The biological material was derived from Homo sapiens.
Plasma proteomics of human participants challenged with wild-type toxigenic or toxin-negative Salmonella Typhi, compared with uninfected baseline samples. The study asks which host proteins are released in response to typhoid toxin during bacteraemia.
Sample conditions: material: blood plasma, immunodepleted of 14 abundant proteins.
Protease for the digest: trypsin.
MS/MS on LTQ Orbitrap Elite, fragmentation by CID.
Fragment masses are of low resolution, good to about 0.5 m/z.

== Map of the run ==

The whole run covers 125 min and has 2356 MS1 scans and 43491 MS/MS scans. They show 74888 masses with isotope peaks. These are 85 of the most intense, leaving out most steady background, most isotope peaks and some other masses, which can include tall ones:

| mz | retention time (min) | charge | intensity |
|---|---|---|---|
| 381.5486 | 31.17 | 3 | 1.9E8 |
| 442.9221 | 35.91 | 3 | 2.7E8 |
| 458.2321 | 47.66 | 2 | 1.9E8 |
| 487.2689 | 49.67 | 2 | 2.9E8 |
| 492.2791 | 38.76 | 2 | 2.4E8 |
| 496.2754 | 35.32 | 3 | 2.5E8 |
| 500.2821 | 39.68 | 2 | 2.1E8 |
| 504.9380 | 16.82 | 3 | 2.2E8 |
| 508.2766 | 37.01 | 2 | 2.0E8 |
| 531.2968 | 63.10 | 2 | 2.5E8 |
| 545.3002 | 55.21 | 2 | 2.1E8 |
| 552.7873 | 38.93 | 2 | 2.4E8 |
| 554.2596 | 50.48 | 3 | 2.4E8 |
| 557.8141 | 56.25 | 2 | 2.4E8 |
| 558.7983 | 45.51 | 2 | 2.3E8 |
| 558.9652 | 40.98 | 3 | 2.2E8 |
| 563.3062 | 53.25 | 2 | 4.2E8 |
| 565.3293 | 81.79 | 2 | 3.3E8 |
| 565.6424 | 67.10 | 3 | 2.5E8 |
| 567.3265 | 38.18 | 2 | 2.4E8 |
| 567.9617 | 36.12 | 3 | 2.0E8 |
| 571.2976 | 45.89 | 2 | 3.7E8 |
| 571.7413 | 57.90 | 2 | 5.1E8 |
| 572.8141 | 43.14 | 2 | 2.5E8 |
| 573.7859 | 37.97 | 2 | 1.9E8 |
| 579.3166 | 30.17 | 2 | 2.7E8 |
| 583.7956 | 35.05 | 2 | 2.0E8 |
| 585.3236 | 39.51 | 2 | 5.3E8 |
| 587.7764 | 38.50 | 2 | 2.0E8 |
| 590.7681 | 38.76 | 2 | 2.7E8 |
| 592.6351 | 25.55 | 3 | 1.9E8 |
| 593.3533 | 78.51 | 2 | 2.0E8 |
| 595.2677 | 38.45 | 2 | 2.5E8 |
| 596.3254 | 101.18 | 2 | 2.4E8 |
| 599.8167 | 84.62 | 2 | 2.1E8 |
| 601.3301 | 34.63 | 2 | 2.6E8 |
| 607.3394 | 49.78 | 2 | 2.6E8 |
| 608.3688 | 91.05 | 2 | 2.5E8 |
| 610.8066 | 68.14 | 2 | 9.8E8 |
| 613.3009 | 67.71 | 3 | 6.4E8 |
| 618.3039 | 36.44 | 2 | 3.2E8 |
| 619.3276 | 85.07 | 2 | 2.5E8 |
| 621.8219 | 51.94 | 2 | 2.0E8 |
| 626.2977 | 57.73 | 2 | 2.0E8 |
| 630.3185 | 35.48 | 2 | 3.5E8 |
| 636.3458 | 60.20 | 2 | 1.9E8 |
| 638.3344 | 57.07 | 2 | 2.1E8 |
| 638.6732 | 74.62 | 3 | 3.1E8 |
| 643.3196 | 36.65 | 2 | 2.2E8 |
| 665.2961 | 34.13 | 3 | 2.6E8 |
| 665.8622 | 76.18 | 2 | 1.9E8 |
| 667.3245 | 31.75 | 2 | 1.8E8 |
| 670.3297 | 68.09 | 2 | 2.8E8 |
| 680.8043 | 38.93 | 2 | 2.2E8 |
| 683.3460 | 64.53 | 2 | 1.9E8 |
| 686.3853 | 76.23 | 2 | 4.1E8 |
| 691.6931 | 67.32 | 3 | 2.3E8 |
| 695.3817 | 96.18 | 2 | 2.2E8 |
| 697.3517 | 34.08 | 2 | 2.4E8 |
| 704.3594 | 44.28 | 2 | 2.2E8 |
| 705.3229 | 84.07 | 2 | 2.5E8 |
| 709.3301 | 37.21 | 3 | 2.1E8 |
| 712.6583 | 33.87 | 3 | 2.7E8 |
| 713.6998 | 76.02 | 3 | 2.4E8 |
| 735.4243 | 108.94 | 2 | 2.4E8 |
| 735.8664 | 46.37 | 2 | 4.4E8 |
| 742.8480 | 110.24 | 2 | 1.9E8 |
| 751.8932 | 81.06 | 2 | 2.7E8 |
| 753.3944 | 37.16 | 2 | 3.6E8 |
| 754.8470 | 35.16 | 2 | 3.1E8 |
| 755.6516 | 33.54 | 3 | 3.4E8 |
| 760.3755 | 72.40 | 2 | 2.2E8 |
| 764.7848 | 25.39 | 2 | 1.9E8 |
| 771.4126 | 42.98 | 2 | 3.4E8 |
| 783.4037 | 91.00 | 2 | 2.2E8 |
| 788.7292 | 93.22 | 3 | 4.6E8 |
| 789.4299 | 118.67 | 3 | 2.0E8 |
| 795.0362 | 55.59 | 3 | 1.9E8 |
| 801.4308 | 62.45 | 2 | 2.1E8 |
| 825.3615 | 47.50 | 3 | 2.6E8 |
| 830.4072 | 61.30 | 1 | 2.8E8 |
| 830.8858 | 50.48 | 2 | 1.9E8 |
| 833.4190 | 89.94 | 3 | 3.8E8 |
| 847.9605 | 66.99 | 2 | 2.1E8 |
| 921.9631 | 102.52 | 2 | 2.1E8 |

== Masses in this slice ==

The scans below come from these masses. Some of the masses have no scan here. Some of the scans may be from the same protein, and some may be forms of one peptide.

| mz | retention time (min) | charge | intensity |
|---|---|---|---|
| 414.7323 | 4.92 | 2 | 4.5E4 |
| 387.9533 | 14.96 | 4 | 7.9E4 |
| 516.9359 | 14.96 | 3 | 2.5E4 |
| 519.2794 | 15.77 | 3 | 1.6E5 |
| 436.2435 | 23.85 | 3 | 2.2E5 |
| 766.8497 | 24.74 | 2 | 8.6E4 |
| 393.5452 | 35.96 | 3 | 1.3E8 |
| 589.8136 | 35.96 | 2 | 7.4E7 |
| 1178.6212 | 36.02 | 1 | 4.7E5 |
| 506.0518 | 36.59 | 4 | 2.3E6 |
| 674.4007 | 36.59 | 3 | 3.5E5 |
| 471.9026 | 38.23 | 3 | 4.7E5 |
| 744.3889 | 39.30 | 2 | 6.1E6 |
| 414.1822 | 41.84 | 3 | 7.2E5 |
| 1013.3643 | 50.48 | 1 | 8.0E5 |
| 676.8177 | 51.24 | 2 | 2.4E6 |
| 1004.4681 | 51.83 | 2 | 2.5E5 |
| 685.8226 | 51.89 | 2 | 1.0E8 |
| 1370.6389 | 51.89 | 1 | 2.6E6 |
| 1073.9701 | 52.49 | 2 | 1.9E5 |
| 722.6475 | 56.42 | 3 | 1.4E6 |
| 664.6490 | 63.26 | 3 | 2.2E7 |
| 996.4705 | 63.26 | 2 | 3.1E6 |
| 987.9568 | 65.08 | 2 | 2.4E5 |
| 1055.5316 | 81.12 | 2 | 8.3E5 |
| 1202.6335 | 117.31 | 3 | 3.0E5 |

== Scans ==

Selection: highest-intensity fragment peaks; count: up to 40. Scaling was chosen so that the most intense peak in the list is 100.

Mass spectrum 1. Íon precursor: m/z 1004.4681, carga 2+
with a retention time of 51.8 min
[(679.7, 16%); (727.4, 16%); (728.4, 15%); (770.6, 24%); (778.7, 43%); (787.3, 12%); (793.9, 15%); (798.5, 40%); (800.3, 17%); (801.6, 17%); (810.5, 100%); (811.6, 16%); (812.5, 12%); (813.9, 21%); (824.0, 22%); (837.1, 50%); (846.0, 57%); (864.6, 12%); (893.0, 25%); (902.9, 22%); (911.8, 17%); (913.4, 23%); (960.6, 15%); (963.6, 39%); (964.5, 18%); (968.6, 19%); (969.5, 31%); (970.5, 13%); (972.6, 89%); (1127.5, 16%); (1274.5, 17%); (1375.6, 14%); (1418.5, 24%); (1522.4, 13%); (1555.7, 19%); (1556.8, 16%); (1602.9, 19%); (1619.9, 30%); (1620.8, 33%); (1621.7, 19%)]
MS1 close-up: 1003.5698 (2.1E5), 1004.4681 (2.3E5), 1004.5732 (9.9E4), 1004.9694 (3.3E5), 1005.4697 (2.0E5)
Proposed peptides:
  SVMAPFTM(+15.99)TIDAHTNGNGK - confident
Marked peaks: 810.5 -> y15(2+), 846.0 -> y16(2+) or b16(2+), 837.1 -> y16-H2O(2+) or b16-H2O(2+), 798.5 -> y8, 1620.8 -> y15+i, 1619.9 -> y15, 1418.5 -> b13, 913.4 -> y9, 911.8 -> y17(2+), 1274.5 -> y12, 1127.5 -> y11, 727.4 -> y7, 1375.6 -> y13

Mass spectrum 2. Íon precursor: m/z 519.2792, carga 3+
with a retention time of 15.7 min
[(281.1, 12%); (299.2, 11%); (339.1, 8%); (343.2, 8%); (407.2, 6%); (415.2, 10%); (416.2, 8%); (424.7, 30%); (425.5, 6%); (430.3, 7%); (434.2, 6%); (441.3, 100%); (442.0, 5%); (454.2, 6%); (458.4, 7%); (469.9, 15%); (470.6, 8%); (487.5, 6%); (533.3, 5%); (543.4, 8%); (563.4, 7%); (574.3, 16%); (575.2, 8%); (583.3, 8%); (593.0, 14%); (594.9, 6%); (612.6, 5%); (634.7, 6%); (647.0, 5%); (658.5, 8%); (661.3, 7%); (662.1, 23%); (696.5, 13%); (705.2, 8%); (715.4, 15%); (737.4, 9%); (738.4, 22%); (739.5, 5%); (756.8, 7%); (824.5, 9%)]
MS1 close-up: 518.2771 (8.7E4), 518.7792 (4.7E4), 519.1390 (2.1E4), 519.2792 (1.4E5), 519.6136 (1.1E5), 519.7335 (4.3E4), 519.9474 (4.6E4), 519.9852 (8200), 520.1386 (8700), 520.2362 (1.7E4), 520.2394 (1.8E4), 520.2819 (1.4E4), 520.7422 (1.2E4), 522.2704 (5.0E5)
Proposed peptides:
  FSHVEKLGNNPVSK - confident
Marked peaks: 662.1 -> b12(2+), 469.9 -> y9-H2O(2+), 715.4 -> y7, 593.0 -> y11(2+), 415.2 -> y8(2+), 658.5 -> y6, 543.4 -> y10(2+), 661.3 -> y12(2+), 430.3 -> y4, 612.6 -> b11(2+)

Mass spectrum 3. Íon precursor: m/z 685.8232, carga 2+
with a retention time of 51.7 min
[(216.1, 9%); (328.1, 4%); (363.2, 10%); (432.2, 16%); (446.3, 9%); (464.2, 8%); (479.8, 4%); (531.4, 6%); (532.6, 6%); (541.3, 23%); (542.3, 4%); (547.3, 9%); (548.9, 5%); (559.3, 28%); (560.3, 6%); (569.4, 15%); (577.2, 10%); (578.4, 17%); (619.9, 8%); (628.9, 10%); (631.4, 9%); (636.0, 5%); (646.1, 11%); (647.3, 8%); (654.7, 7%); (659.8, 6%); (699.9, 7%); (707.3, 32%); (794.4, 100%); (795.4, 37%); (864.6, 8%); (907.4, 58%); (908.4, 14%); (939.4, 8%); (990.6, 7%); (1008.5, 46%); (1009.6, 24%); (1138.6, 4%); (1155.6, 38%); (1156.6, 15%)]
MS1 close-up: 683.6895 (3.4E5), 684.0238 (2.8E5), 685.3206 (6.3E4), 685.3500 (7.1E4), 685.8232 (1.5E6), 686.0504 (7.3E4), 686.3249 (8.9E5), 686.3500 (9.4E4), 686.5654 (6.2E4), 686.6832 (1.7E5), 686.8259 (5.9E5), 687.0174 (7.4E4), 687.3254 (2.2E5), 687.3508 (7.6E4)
Proposed peptides:
  NTFTLSC(+57.02)DGSLR - confident
Marked peaks: 794.4 -> y7, 907.4 -> y8, 1008.5 -> y9, 1155.6 -> y10, 795.4 -> y7+i, 707.3 -> y6, 559.3 -> b5-H2O, 1009.6 -> y9+i, 578.4 -> y10(2+), 432.2 -> y4, 1156.6 -> y10+i, 569.4 -> y10-H2O(2+), 908.4 -> y8+i, 363.2 -> b3, 577.2 -> b5, 628.9 -> y11(2+), 446.3 -> b4-H2O, 216.1 -> b2, 547.3 -> y5, 939.4 -> b8, 619.9 -> y11-H2O(2+), 464.2 -> b4, 990.6 -> y9-H2O, 1138.6 -> y10-NH3

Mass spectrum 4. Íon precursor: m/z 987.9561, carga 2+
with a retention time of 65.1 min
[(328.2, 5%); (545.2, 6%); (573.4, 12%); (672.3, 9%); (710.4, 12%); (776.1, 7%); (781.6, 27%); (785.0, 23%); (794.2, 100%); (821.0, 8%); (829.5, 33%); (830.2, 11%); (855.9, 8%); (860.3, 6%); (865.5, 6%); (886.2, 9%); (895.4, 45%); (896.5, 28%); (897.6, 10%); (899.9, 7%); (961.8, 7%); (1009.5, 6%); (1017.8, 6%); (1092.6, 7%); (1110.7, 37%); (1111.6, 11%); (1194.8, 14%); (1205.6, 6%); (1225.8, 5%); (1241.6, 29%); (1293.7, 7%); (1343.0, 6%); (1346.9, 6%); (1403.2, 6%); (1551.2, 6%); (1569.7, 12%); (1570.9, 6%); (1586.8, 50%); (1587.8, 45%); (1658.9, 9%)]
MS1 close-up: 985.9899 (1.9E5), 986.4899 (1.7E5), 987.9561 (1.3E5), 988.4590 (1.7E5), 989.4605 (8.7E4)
Proposed peptides:
  SVMAPFTMTIDAHTN(-17.03)GNGK - unlikely
  SVMAPFTMTIDAHTNGN(-17.03)GK - unlikely
Marked peaks (best match): 794.2 -> y15(2+), 1586.8 -> y15, 1587.8 -> y15+i, 895.4 -> y17(2+), 1110.7 -> y11, 829.5 -> y16(2+) or b16(2+), 1241.6 -> y12, 896.5 -> y9, 781.6 -> y8, 785.0 -> y15-H2O(2+), 1194.8 -> b11, 710.4 -> y7, 573.4 -> y6, 1111.6 -> y11+i, 897.6 -> y9+i, 886.2 -> y17-H2O(2+), 1092.6 -> y11-H2O, 1009.5 -> y10, 865.5 -> b8

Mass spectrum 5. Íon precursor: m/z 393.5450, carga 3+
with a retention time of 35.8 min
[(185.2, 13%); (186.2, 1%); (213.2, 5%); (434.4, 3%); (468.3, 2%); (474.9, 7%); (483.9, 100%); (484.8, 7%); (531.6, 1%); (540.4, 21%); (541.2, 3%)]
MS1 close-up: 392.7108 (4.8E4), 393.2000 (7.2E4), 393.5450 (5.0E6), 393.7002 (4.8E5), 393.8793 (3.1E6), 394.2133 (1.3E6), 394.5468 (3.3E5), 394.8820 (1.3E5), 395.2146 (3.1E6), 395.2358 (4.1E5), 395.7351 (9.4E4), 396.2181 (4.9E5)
Proposed peptides:
  VLVDHFGYTK - probable
Marked peaks: 483.9 -> y8(2+), 540.4 -> y9(2+), 185.2 -> a2, 474.9 -> y8-H2O(2+), 213.2 -> b2, 434.4 -> y7(2+), 468.3 -> y4

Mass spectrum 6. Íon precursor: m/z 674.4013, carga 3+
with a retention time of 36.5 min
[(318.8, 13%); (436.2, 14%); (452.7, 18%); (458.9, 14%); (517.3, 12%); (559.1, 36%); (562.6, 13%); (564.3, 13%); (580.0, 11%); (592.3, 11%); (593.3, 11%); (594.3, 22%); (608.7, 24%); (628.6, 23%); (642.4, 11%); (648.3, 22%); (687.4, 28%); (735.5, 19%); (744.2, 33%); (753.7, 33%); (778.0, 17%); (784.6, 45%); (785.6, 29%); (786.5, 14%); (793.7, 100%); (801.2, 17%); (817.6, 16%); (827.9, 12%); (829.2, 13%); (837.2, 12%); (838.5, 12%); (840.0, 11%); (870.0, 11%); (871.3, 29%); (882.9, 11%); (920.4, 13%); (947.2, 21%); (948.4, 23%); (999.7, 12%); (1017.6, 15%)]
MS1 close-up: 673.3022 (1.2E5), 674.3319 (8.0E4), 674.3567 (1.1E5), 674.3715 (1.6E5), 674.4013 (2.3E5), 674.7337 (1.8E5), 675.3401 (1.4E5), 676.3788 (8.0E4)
Proposed peptides:
  RPVKLLSGGNTLHLVSTTK - probable
Marked peaks: 793.7 -> b15(2+), 784.6 -> b15-H2O(2+), 744.2 -> b14(2+), 687.4 -> b13(2+), 648.3 -> y6, 594.3 -> b5, 436.2 -> y4, 562.6 -> b11(2+), 999.7 -> y9, 837.2 -> b16(2+), 517.3 -> y5-H2O, 592.3 -> b17(3+)

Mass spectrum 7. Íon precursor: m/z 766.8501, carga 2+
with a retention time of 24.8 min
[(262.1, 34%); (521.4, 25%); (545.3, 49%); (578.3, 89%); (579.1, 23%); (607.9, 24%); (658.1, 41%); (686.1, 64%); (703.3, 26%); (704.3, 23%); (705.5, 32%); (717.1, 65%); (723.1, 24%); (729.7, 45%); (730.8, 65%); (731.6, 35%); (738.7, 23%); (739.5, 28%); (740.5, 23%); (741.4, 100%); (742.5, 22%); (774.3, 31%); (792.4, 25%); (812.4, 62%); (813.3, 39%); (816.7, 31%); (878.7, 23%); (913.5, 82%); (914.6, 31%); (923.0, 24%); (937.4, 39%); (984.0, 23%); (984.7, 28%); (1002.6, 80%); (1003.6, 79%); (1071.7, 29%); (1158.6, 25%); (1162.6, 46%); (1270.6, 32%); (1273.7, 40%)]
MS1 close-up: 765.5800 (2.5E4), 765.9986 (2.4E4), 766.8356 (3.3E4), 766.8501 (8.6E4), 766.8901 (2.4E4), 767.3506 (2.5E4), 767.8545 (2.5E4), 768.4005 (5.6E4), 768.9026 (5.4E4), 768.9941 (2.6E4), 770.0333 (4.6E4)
Proposed peptides:
  QMDSSATAYGSTVSK - confident
Marked peaks: 741.4 -> y7, 578.3 -> y6, 913.5 -> y9, 812.4 -> y8, 1273.7 -> y13, 937.4 -> b9-H2O, 813.3 -> y8+i, 774.3 -> b8-H2O, 914.6 -> y9+i, 1071.7 -> y11, 984.7 -> y10, 703.3 -> b7-H2O, 521.4 -> y5, 792.4 -> b8, 1158.6 -> y12, 579.1 -> y6+i, 742.5 -> y7+i

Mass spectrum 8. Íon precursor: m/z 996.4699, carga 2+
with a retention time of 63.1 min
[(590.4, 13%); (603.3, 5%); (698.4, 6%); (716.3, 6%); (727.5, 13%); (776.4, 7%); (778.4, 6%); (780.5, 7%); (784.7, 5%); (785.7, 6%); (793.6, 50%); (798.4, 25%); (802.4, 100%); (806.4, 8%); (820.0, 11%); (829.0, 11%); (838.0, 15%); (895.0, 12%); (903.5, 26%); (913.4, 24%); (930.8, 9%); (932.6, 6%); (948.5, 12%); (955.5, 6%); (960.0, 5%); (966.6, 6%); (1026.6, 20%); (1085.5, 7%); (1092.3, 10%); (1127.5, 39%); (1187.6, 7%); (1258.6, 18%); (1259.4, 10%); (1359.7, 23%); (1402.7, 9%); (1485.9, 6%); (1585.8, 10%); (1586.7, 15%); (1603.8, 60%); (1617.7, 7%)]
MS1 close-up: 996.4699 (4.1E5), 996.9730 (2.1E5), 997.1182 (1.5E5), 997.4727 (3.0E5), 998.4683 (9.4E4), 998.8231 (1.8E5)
Relative to scan 1, this peptide measures about 16.00 Da lighter. Recurring here: scan 1's y7, y8, y9 and y11. Moved by the same mass, divided by the ion's charge: scan 1's b13 to 1402.7, y12 to 1258.6, y13 to 1359.7, y15 to 1603.8, y15(2+) to 802.4.
Proposed peptides:
  SVMAPFTMTIDAHTNGNGK - confident
Marked peaks: 802.4 -> y15(2+), 1603.8 -> y15, 793.6 -> y15-H2O(2+), 1127.5 -> y11, 903.5 -> y17(2+), 798.4 -> y8, 913.4 -> y9, 1359.7 -> y13, 1026.6 -> y10, 1258.6 -> y12, 1586.7 -> y15-NH3, 838.0 -> y16(2+) or b16(2+), 727.5 -> y7, 590.4 -> y6, 948.5 -> b9-H2O, 829.0 -> y16-H2O(2+) or b16-H2O(2+), 1585.8 -> y15-H2O, 1402.7 -> b13, 1617.7 -> b15, 780.5 -> y8-H2O, 1485.9 -> b14-H2O, 716.3 -> b7-H2O, 966.6 -> b9

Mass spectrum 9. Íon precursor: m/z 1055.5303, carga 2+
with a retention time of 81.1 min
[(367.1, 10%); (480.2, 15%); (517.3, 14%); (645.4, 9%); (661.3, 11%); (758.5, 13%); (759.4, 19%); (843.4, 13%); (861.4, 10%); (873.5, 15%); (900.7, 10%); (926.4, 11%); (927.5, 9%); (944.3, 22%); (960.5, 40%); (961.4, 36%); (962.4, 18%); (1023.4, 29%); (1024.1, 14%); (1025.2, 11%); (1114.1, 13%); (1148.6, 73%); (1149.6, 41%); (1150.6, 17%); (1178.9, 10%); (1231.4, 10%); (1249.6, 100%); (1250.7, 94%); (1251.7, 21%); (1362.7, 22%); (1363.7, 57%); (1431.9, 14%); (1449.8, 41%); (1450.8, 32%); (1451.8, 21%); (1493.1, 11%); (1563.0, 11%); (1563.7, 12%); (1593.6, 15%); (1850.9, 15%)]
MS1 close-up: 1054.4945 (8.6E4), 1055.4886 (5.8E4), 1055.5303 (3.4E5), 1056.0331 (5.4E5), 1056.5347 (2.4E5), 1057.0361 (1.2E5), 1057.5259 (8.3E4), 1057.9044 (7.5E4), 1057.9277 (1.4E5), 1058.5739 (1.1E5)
Proposed peptides:
  YED(-18.01)GTLSLTSTSDLQSGIIK - possible
  YEDGT(-18.01)LSLTSTSDLQSGIIK - unlikely
  YE(-18.01)DGTLSLTSTSDLQSGIIK - unlikely
Marked peaks (best match): 1249.6 -> y12, 1250.7 -> y12+i, 1148.6 -> y11, 1149.6 -> y11+i, 1449.8 -> y14, 960.5 -> y9, 1450.8 -> y14+i, 944.3 -> b9-H2O, 1362.7 -> y13, 962.4 -> b9, 873.5 -> y8, 1850.9 -> b18, 1593.6 -> b15, 517.3 -> y5, 758.5 -> y7, 843.4 -> b8-H2O, 1563.0 -> y15, 661.3 -> b6, 861.4 -> b8, 645.4 -> y6

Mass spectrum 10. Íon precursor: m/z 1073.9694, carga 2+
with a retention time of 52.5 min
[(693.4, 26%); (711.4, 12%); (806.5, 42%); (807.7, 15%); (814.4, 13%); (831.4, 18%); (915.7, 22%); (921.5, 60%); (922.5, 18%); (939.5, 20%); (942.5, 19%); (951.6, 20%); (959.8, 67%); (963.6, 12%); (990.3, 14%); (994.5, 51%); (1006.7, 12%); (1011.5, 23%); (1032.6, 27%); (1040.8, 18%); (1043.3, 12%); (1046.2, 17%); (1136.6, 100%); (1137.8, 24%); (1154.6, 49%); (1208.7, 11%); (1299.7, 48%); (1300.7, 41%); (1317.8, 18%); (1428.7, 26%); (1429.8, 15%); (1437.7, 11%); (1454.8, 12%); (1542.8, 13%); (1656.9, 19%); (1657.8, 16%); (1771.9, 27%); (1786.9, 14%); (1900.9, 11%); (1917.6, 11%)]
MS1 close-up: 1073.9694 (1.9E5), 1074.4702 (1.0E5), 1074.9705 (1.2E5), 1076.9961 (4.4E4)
Proposed peptides: unidentified

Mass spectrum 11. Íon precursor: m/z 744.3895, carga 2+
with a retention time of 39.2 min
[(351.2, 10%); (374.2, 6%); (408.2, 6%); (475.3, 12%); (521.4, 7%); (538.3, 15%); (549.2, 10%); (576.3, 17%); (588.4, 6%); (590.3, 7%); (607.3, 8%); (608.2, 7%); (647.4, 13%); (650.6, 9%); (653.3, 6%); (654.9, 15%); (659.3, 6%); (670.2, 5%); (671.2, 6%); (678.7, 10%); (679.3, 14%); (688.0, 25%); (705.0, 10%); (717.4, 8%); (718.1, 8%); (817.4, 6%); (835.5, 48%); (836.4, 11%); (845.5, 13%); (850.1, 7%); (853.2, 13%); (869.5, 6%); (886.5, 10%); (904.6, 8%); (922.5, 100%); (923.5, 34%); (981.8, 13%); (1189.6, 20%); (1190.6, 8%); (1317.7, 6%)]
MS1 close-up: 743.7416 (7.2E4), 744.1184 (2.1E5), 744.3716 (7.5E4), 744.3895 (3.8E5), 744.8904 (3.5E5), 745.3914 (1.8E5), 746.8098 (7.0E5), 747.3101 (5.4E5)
Proposed peptides:
  IGQD(-18.01)GISTSATTNLK - probable
Marked peaks: 922.5 -> y9, 835.5 -> y8, 923.5 -> y9+i, 688.0 -> y14(2+), 1189.6 -> y12, 576.3 -> y5, 538.3 -> a6, 647.4 -> y6, 475.3 -> y4, 836.4 -> y8+i, 549.2 -> b6-NH3, 650.6 -> y13-H2O(2+), 1190.6 -> y12+i, 717.4 -> y7-NH3, 904.6 -> y9-H2O, 659.3 -> y13(2+), 817.4 -> y8-H2O, 374.2 -> y3, 653.3 -> b7, 1317.7 -> y13

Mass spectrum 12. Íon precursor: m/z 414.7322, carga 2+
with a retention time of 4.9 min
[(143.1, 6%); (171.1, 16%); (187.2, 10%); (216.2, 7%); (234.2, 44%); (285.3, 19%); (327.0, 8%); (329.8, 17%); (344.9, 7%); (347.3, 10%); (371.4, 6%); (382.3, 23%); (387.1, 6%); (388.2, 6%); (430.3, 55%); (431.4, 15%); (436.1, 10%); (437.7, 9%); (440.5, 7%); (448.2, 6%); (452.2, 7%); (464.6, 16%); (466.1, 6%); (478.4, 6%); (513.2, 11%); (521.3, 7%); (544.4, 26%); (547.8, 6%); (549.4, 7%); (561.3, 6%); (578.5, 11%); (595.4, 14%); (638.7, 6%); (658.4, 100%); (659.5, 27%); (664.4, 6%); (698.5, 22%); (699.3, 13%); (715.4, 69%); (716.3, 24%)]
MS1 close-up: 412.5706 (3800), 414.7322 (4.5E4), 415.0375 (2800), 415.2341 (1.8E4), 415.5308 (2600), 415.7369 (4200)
Relative to scan 2, the neutral mass is about 727.37 Da lighter. Shared peaks include scan 2's y4, y6 and y7.
Proposed peptides:
  LGNNPVSK - confident
Marked peaks: 658.4 -> y6, 715.4 -> y7, 430.3 -> y4, 234.2 -> y2, 659.5 -> y6+i, 544.4 -> y5, 716.3 -> y7+i, 382.3 -> b4-NH3, 698.5 -> y7-NH3, 285.3 -> b3, 329.8 -> y6(2+), 171.1 -> b2, 431.4 -> y4+i, 595.4 -> b6, 578.5 -> b6-NH3, 216.2 -> y2-H2O, 478.4 -> b5-H2O, 664.4 -> b7-H2O, 143.1 -> a2

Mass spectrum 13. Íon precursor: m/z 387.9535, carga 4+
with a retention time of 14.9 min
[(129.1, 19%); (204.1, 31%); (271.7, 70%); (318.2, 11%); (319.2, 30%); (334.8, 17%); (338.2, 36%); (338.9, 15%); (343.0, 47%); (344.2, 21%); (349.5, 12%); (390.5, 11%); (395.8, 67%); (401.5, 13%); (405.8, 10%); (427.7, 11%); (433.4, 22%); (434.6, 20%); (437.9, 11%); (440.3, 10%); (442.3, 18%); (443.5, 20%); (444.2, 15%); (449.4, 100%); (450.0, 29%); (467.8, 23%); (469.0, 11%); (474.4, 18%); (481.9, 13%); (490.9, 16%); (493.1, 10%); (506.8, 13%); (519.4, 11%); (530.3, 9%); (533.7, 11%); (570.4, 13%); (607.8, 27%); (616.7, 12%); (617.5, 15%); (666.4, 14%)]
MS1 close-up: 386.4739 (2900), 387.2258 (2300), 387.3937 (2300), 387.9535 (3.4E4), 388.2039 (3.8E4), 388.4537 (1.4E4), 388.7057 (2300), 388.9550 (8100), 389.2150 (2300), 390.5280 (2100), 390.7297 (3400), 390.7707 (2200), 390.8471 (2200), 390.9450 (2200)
Proposed peptides:
  FREHNAKFSLDGK - confident
Marked peaks: 449.4 -> b11(3+), 343.0 -> b5(2+), 204.1 -> y2, 319.2 -> y3, 129.1 -> y1-H2O, 442.3 -> b7(2+), 666.4 -> y6 or b5-H2O, 506.8 -> b8-H2O(2+), 570.4 -> b4, 519.4 -> y5

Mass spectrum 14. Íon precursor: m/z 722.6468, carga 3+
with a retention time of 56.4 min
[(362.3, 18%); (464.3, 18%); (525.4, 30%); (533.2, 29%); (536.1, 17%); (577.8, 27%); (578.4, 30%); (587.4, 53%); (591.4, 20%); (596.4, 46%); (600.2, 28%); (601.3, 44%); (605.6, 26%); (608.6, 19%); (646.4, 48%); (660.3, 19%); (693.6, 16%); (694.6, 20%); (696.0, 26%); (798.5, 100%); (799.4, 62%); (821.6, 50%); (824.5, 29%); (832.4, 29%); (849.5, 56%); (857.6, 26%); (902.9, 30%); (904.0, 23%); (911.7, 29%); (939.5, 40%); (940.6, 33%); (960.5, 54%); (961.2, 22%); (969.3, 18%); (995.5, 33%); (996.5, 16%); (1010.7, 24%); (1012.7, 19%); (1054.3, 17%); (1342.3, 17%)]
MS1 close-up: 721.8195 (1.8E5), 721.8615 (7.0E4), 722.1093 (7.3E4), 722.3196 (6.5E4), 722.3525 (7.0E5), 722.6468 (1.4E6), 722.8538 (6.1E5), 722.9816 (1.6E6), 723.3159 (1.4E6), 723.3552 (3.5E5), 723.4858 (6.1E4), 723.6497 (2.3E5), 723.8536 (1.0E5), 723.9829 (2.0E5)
Proposed peptides:
  TQFN(+0.98)NNEYSQDLDAYNTK - unlikely
  TQFNN(+0.98)NEYSQDLDAYNTK - unlikely
  TQFNNN(+0.98)EYSQDLDAYNTK - unlikely
  TQ(+0.98)FNNNEYSQDLDAYNTK - unlikely
Marked peaks (best match): 849.5 -> b7, 821.6 -> b14(2+), 596.4 -> y5, 939.5 -> y8, 995.5 -> b8-NH3, 902.9 -> b15(2+), 525.4 -> y4, 824.5 -> y7, 832.4 -> b7-NH3, 577.8 -> y10(2+), 605.6 -> b10-H2O(2+), 1010.7 -> b17(2+), 969.3 -> y16(2+), 362.3 -> y3, 464.3 -> a4, 996.5 -> b8-NH3+i

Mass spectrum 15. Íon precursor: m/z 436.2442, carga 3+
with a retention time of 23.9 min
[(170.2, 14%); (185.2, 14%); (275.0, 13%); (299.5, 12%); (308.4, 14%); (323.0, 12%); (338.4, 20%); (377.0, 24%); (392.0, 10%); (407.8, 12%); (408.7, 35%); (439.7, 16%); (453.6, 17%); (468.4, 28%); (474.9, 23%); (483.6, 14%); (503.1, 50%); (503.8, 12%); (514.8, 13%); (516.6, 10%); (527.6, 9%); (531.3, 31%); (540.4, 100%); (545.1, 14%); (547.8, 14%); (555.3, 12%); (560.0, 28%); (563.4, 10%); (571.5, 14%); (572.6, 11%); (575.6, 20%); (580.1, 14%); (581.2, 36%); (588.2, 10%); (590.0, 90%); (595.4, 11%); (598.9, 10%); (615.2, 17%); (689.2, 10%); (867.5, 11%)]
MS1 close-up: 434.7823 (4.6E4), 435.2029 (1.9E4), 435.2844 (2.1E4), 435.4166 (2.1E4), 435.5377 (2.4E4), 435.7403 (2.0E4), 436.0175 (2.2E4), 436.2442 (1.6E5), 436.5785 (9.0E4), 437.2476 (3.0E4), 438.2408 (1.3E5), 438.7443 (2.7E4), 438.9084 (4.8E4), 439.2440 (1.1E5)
Against scan 5, this peptide measures about 128.10 Da heavier. The peaks in common include that scan's y4, y8(2+) and y9(2+).
Proposed peptides:
  KVLVDHFGYTK - confident
Marked peaks: 540.4 -> y9(2+), 590.0 -> y10(2+), 581.2 -> b10(2+), 531.3 -> y9-H2O(2+), 468.4 -> y4, 377.0 -> y6(2+), 615.2 -> y5, 483.6 -> y8(2+), 308.4 -> y5(2+), 555.3 -> b5, 867.5 -> y7

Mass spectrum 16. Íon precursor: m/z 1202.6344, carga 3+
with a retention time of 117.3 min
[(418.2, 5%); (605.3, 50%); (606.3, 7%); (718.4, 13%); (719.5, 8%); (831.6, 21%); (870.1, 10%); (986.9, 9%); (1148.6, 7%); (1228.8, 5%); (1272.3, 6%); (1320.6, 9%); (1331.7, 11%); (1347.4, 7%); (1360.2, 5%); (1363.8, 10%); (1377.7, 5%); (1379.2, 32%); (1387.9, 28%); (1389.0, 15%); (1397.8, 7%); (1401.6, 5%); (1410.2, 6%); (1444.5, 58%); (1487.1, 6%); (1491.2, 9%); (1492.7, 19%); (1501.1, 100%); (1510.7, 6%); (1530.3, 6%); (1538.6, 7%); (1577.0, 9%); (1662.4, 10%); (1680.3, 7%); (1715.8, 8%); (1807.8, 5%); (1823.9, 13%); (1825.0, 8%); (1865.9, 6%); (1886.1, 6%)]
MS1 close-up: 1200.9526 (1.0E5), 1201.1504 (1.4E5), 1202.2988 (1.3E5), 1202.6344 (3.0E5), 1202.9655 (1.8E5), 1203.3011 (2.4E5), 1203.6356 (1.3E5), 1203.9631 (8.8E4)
Proposed peptides:
  LEVANMQAELVAKPSVSVEFVTNM(+15.99)GIIIPDFAR picked at isotope +1 - probable
Marked peaks: 1501.1 -> b28(2+), 1444.5 -> b27(2+), 605.3 -> y5, 1379.2 -> b26-H2O(2+) or b26-NH3(2+), 1387.9 -> b26(2+), 831.6 -> y7, 1492.7 -> b28-NH3(2+), 718.4 -> y6, 1363.8 -> y12, 870.1 -> y15(2+), 1715.8 -> b32(2+), 719.5 -> y6+i, 1397.8 -> b13, 606.3 -> y5+i, 1680.3 -> b31(2+), 1148.6 -> y10, 1410.2 -> y26(2+), 1401.6 -> y26-H2O(2+)

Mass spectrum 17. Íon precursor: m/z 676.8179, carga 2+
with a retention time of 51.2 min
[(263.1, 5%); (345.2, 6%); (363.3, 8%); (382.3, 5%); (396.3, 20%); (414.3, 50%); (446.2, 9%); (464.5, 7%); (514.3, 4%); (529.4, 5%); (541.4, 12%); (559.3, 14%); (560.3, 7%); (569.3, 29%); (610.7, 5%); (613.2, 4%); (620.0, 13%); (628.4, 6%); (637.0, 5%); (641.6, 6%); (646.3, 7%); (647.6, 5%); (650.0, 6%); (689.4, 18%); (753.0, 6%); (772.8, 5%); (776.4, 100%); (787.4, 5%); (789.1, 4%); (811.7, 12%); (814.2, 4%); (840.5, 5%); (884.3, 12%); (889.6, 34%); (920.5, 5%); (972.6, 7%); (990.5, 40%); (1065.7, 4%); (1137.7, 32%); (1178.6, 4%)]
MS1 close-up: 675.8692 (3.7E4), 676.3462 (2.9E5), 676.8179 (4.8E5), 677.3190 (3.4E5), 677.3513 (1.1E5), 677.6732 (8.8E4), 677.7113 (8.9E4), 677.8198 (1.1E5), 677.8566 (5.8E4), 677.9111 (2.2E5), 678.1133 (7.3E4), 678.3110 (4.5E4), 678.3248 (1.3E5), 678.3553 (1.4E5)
Relative to scan 3, the neutral mass is about 18.01 Da lighter. Recurring here: that scan's b3. Moved by the same mass: that scan's y4 to 414.3, y5 to 529.4, y6 to 689.4, y7 to 776.4, y8 to 889.6.
Proposed peptides:
  NTFTLSC(+57.02)DGS(-18.01)LR - likely
  NTFTLSC(+57.02)D(-18.01)GSLR - unlikely
Marked peaks (best match): 776.4 -> y7, 414.3 -> y4, 990.5 -> y9, 889.6 -> y8, 1137.7 -> y10, 569.3 -> y10(2+), 396.3 -> y4-H2O, 689.4 -> y6, 559.3 -> b5-H2O, 620.0 -> y11(2+), 446.2 -> b4-H2O, 363.3 -> b3, 972.6 -> y9-H2O, 529.4 -> y5, 1065.7 -> b10, 1178.6 -> b11

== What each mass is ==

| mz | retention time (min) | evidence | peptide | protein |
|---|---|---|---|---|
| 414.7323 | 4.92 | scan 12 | LGNNPVSK | APOB |
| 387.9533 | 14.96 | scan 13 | FREHNAKFSLDGK | APOB |
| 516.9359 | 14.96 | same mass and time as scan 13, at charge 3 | FREHNAKFSLDGK | APOB |
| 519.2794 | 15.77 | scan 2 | FSHVEKLGNNPVSK | APOB |
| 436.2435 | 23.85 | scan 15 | KVLVDHFGYTK | APOB |
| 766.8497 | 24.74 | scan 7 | QMDSSATAYGSTVSK | APOB |
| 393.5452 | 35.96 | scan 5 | VLVDHFGYTK | APOB |
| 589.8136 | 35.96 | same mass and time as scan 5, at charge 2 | VLVDHFGYTK | APOB |
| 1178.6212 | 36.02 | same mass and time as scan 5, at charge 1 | VLVDHFGYTK | APOB |
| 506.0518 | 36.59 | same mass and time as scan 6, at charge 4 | RPVKLLSGGNTLHLVSTTK | APOB |
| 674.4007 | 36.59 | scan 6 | RPVKLLSGGNTLHLVSTTK | APOB |
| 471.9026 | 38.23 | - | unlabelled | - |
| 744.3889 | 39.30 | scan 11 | IGQD(-18.01)GISTSATTNLK | APOB |
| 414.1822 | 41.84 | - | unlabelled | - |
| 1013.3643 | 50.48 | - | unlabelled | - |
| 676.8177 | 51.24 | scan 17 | NTFTLSC(+57.02)DGS(-18.01)LR (site uncertain) | APOB |
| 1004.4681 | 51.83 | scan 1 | SVMAPFTM(+15.99)TIDAHTNGNGK | APOB |
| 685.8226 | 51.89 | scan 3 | NTFTLSC(+57.02)DGSLR | APOB |
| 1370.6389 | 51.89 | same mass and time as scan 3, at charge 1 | NTFTLSC(+57.02)DGSLR | APOB |
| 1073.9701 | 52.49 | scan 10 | unlabelled | - |
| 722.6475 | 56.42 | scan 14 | TQFN(+0.98)NNEYSQDLDAYNTK (site uncertain) | APOB |
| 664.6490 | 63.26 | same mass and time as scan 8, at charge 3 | SVMAPFTMTIDAHTNGNGK | APOB |
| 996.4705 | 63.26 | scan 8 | SVMAPFTMTIDAHTNGNGK | APOB |
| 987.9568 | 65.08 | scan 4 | SVMAPFTMTIDAHTN(-17.03)GNGK (only a guess) | APOB, if the peptide is right |
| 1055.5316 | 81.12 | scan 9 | YED(-18.01)GTLSLTSTSDLQSGIIK (site uncertain) | APOB |
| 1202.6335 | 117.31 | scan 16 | LEVANMQAELVAKPSVSVEFVTNM(+15.99)GIIIPDFAR picked at isotope +1 | APOB |

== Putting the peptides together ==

- Scans 1, 2, 3, 5, 6, 7, 8, 9, 11, 12, 13, 14, 15, 16 and 17: 13 peptides of Apolipoprotein B-100 (APOB, P04114). These scans cover residues 732-742, 864-896, 931-949, 1149-1163, 1416-1427, 1437-1450, 1537-1556, 1647-1661, 1690-1702, 1898-1916 and 1985-2002 of its 4563 residues. Scan 4 may belong here too.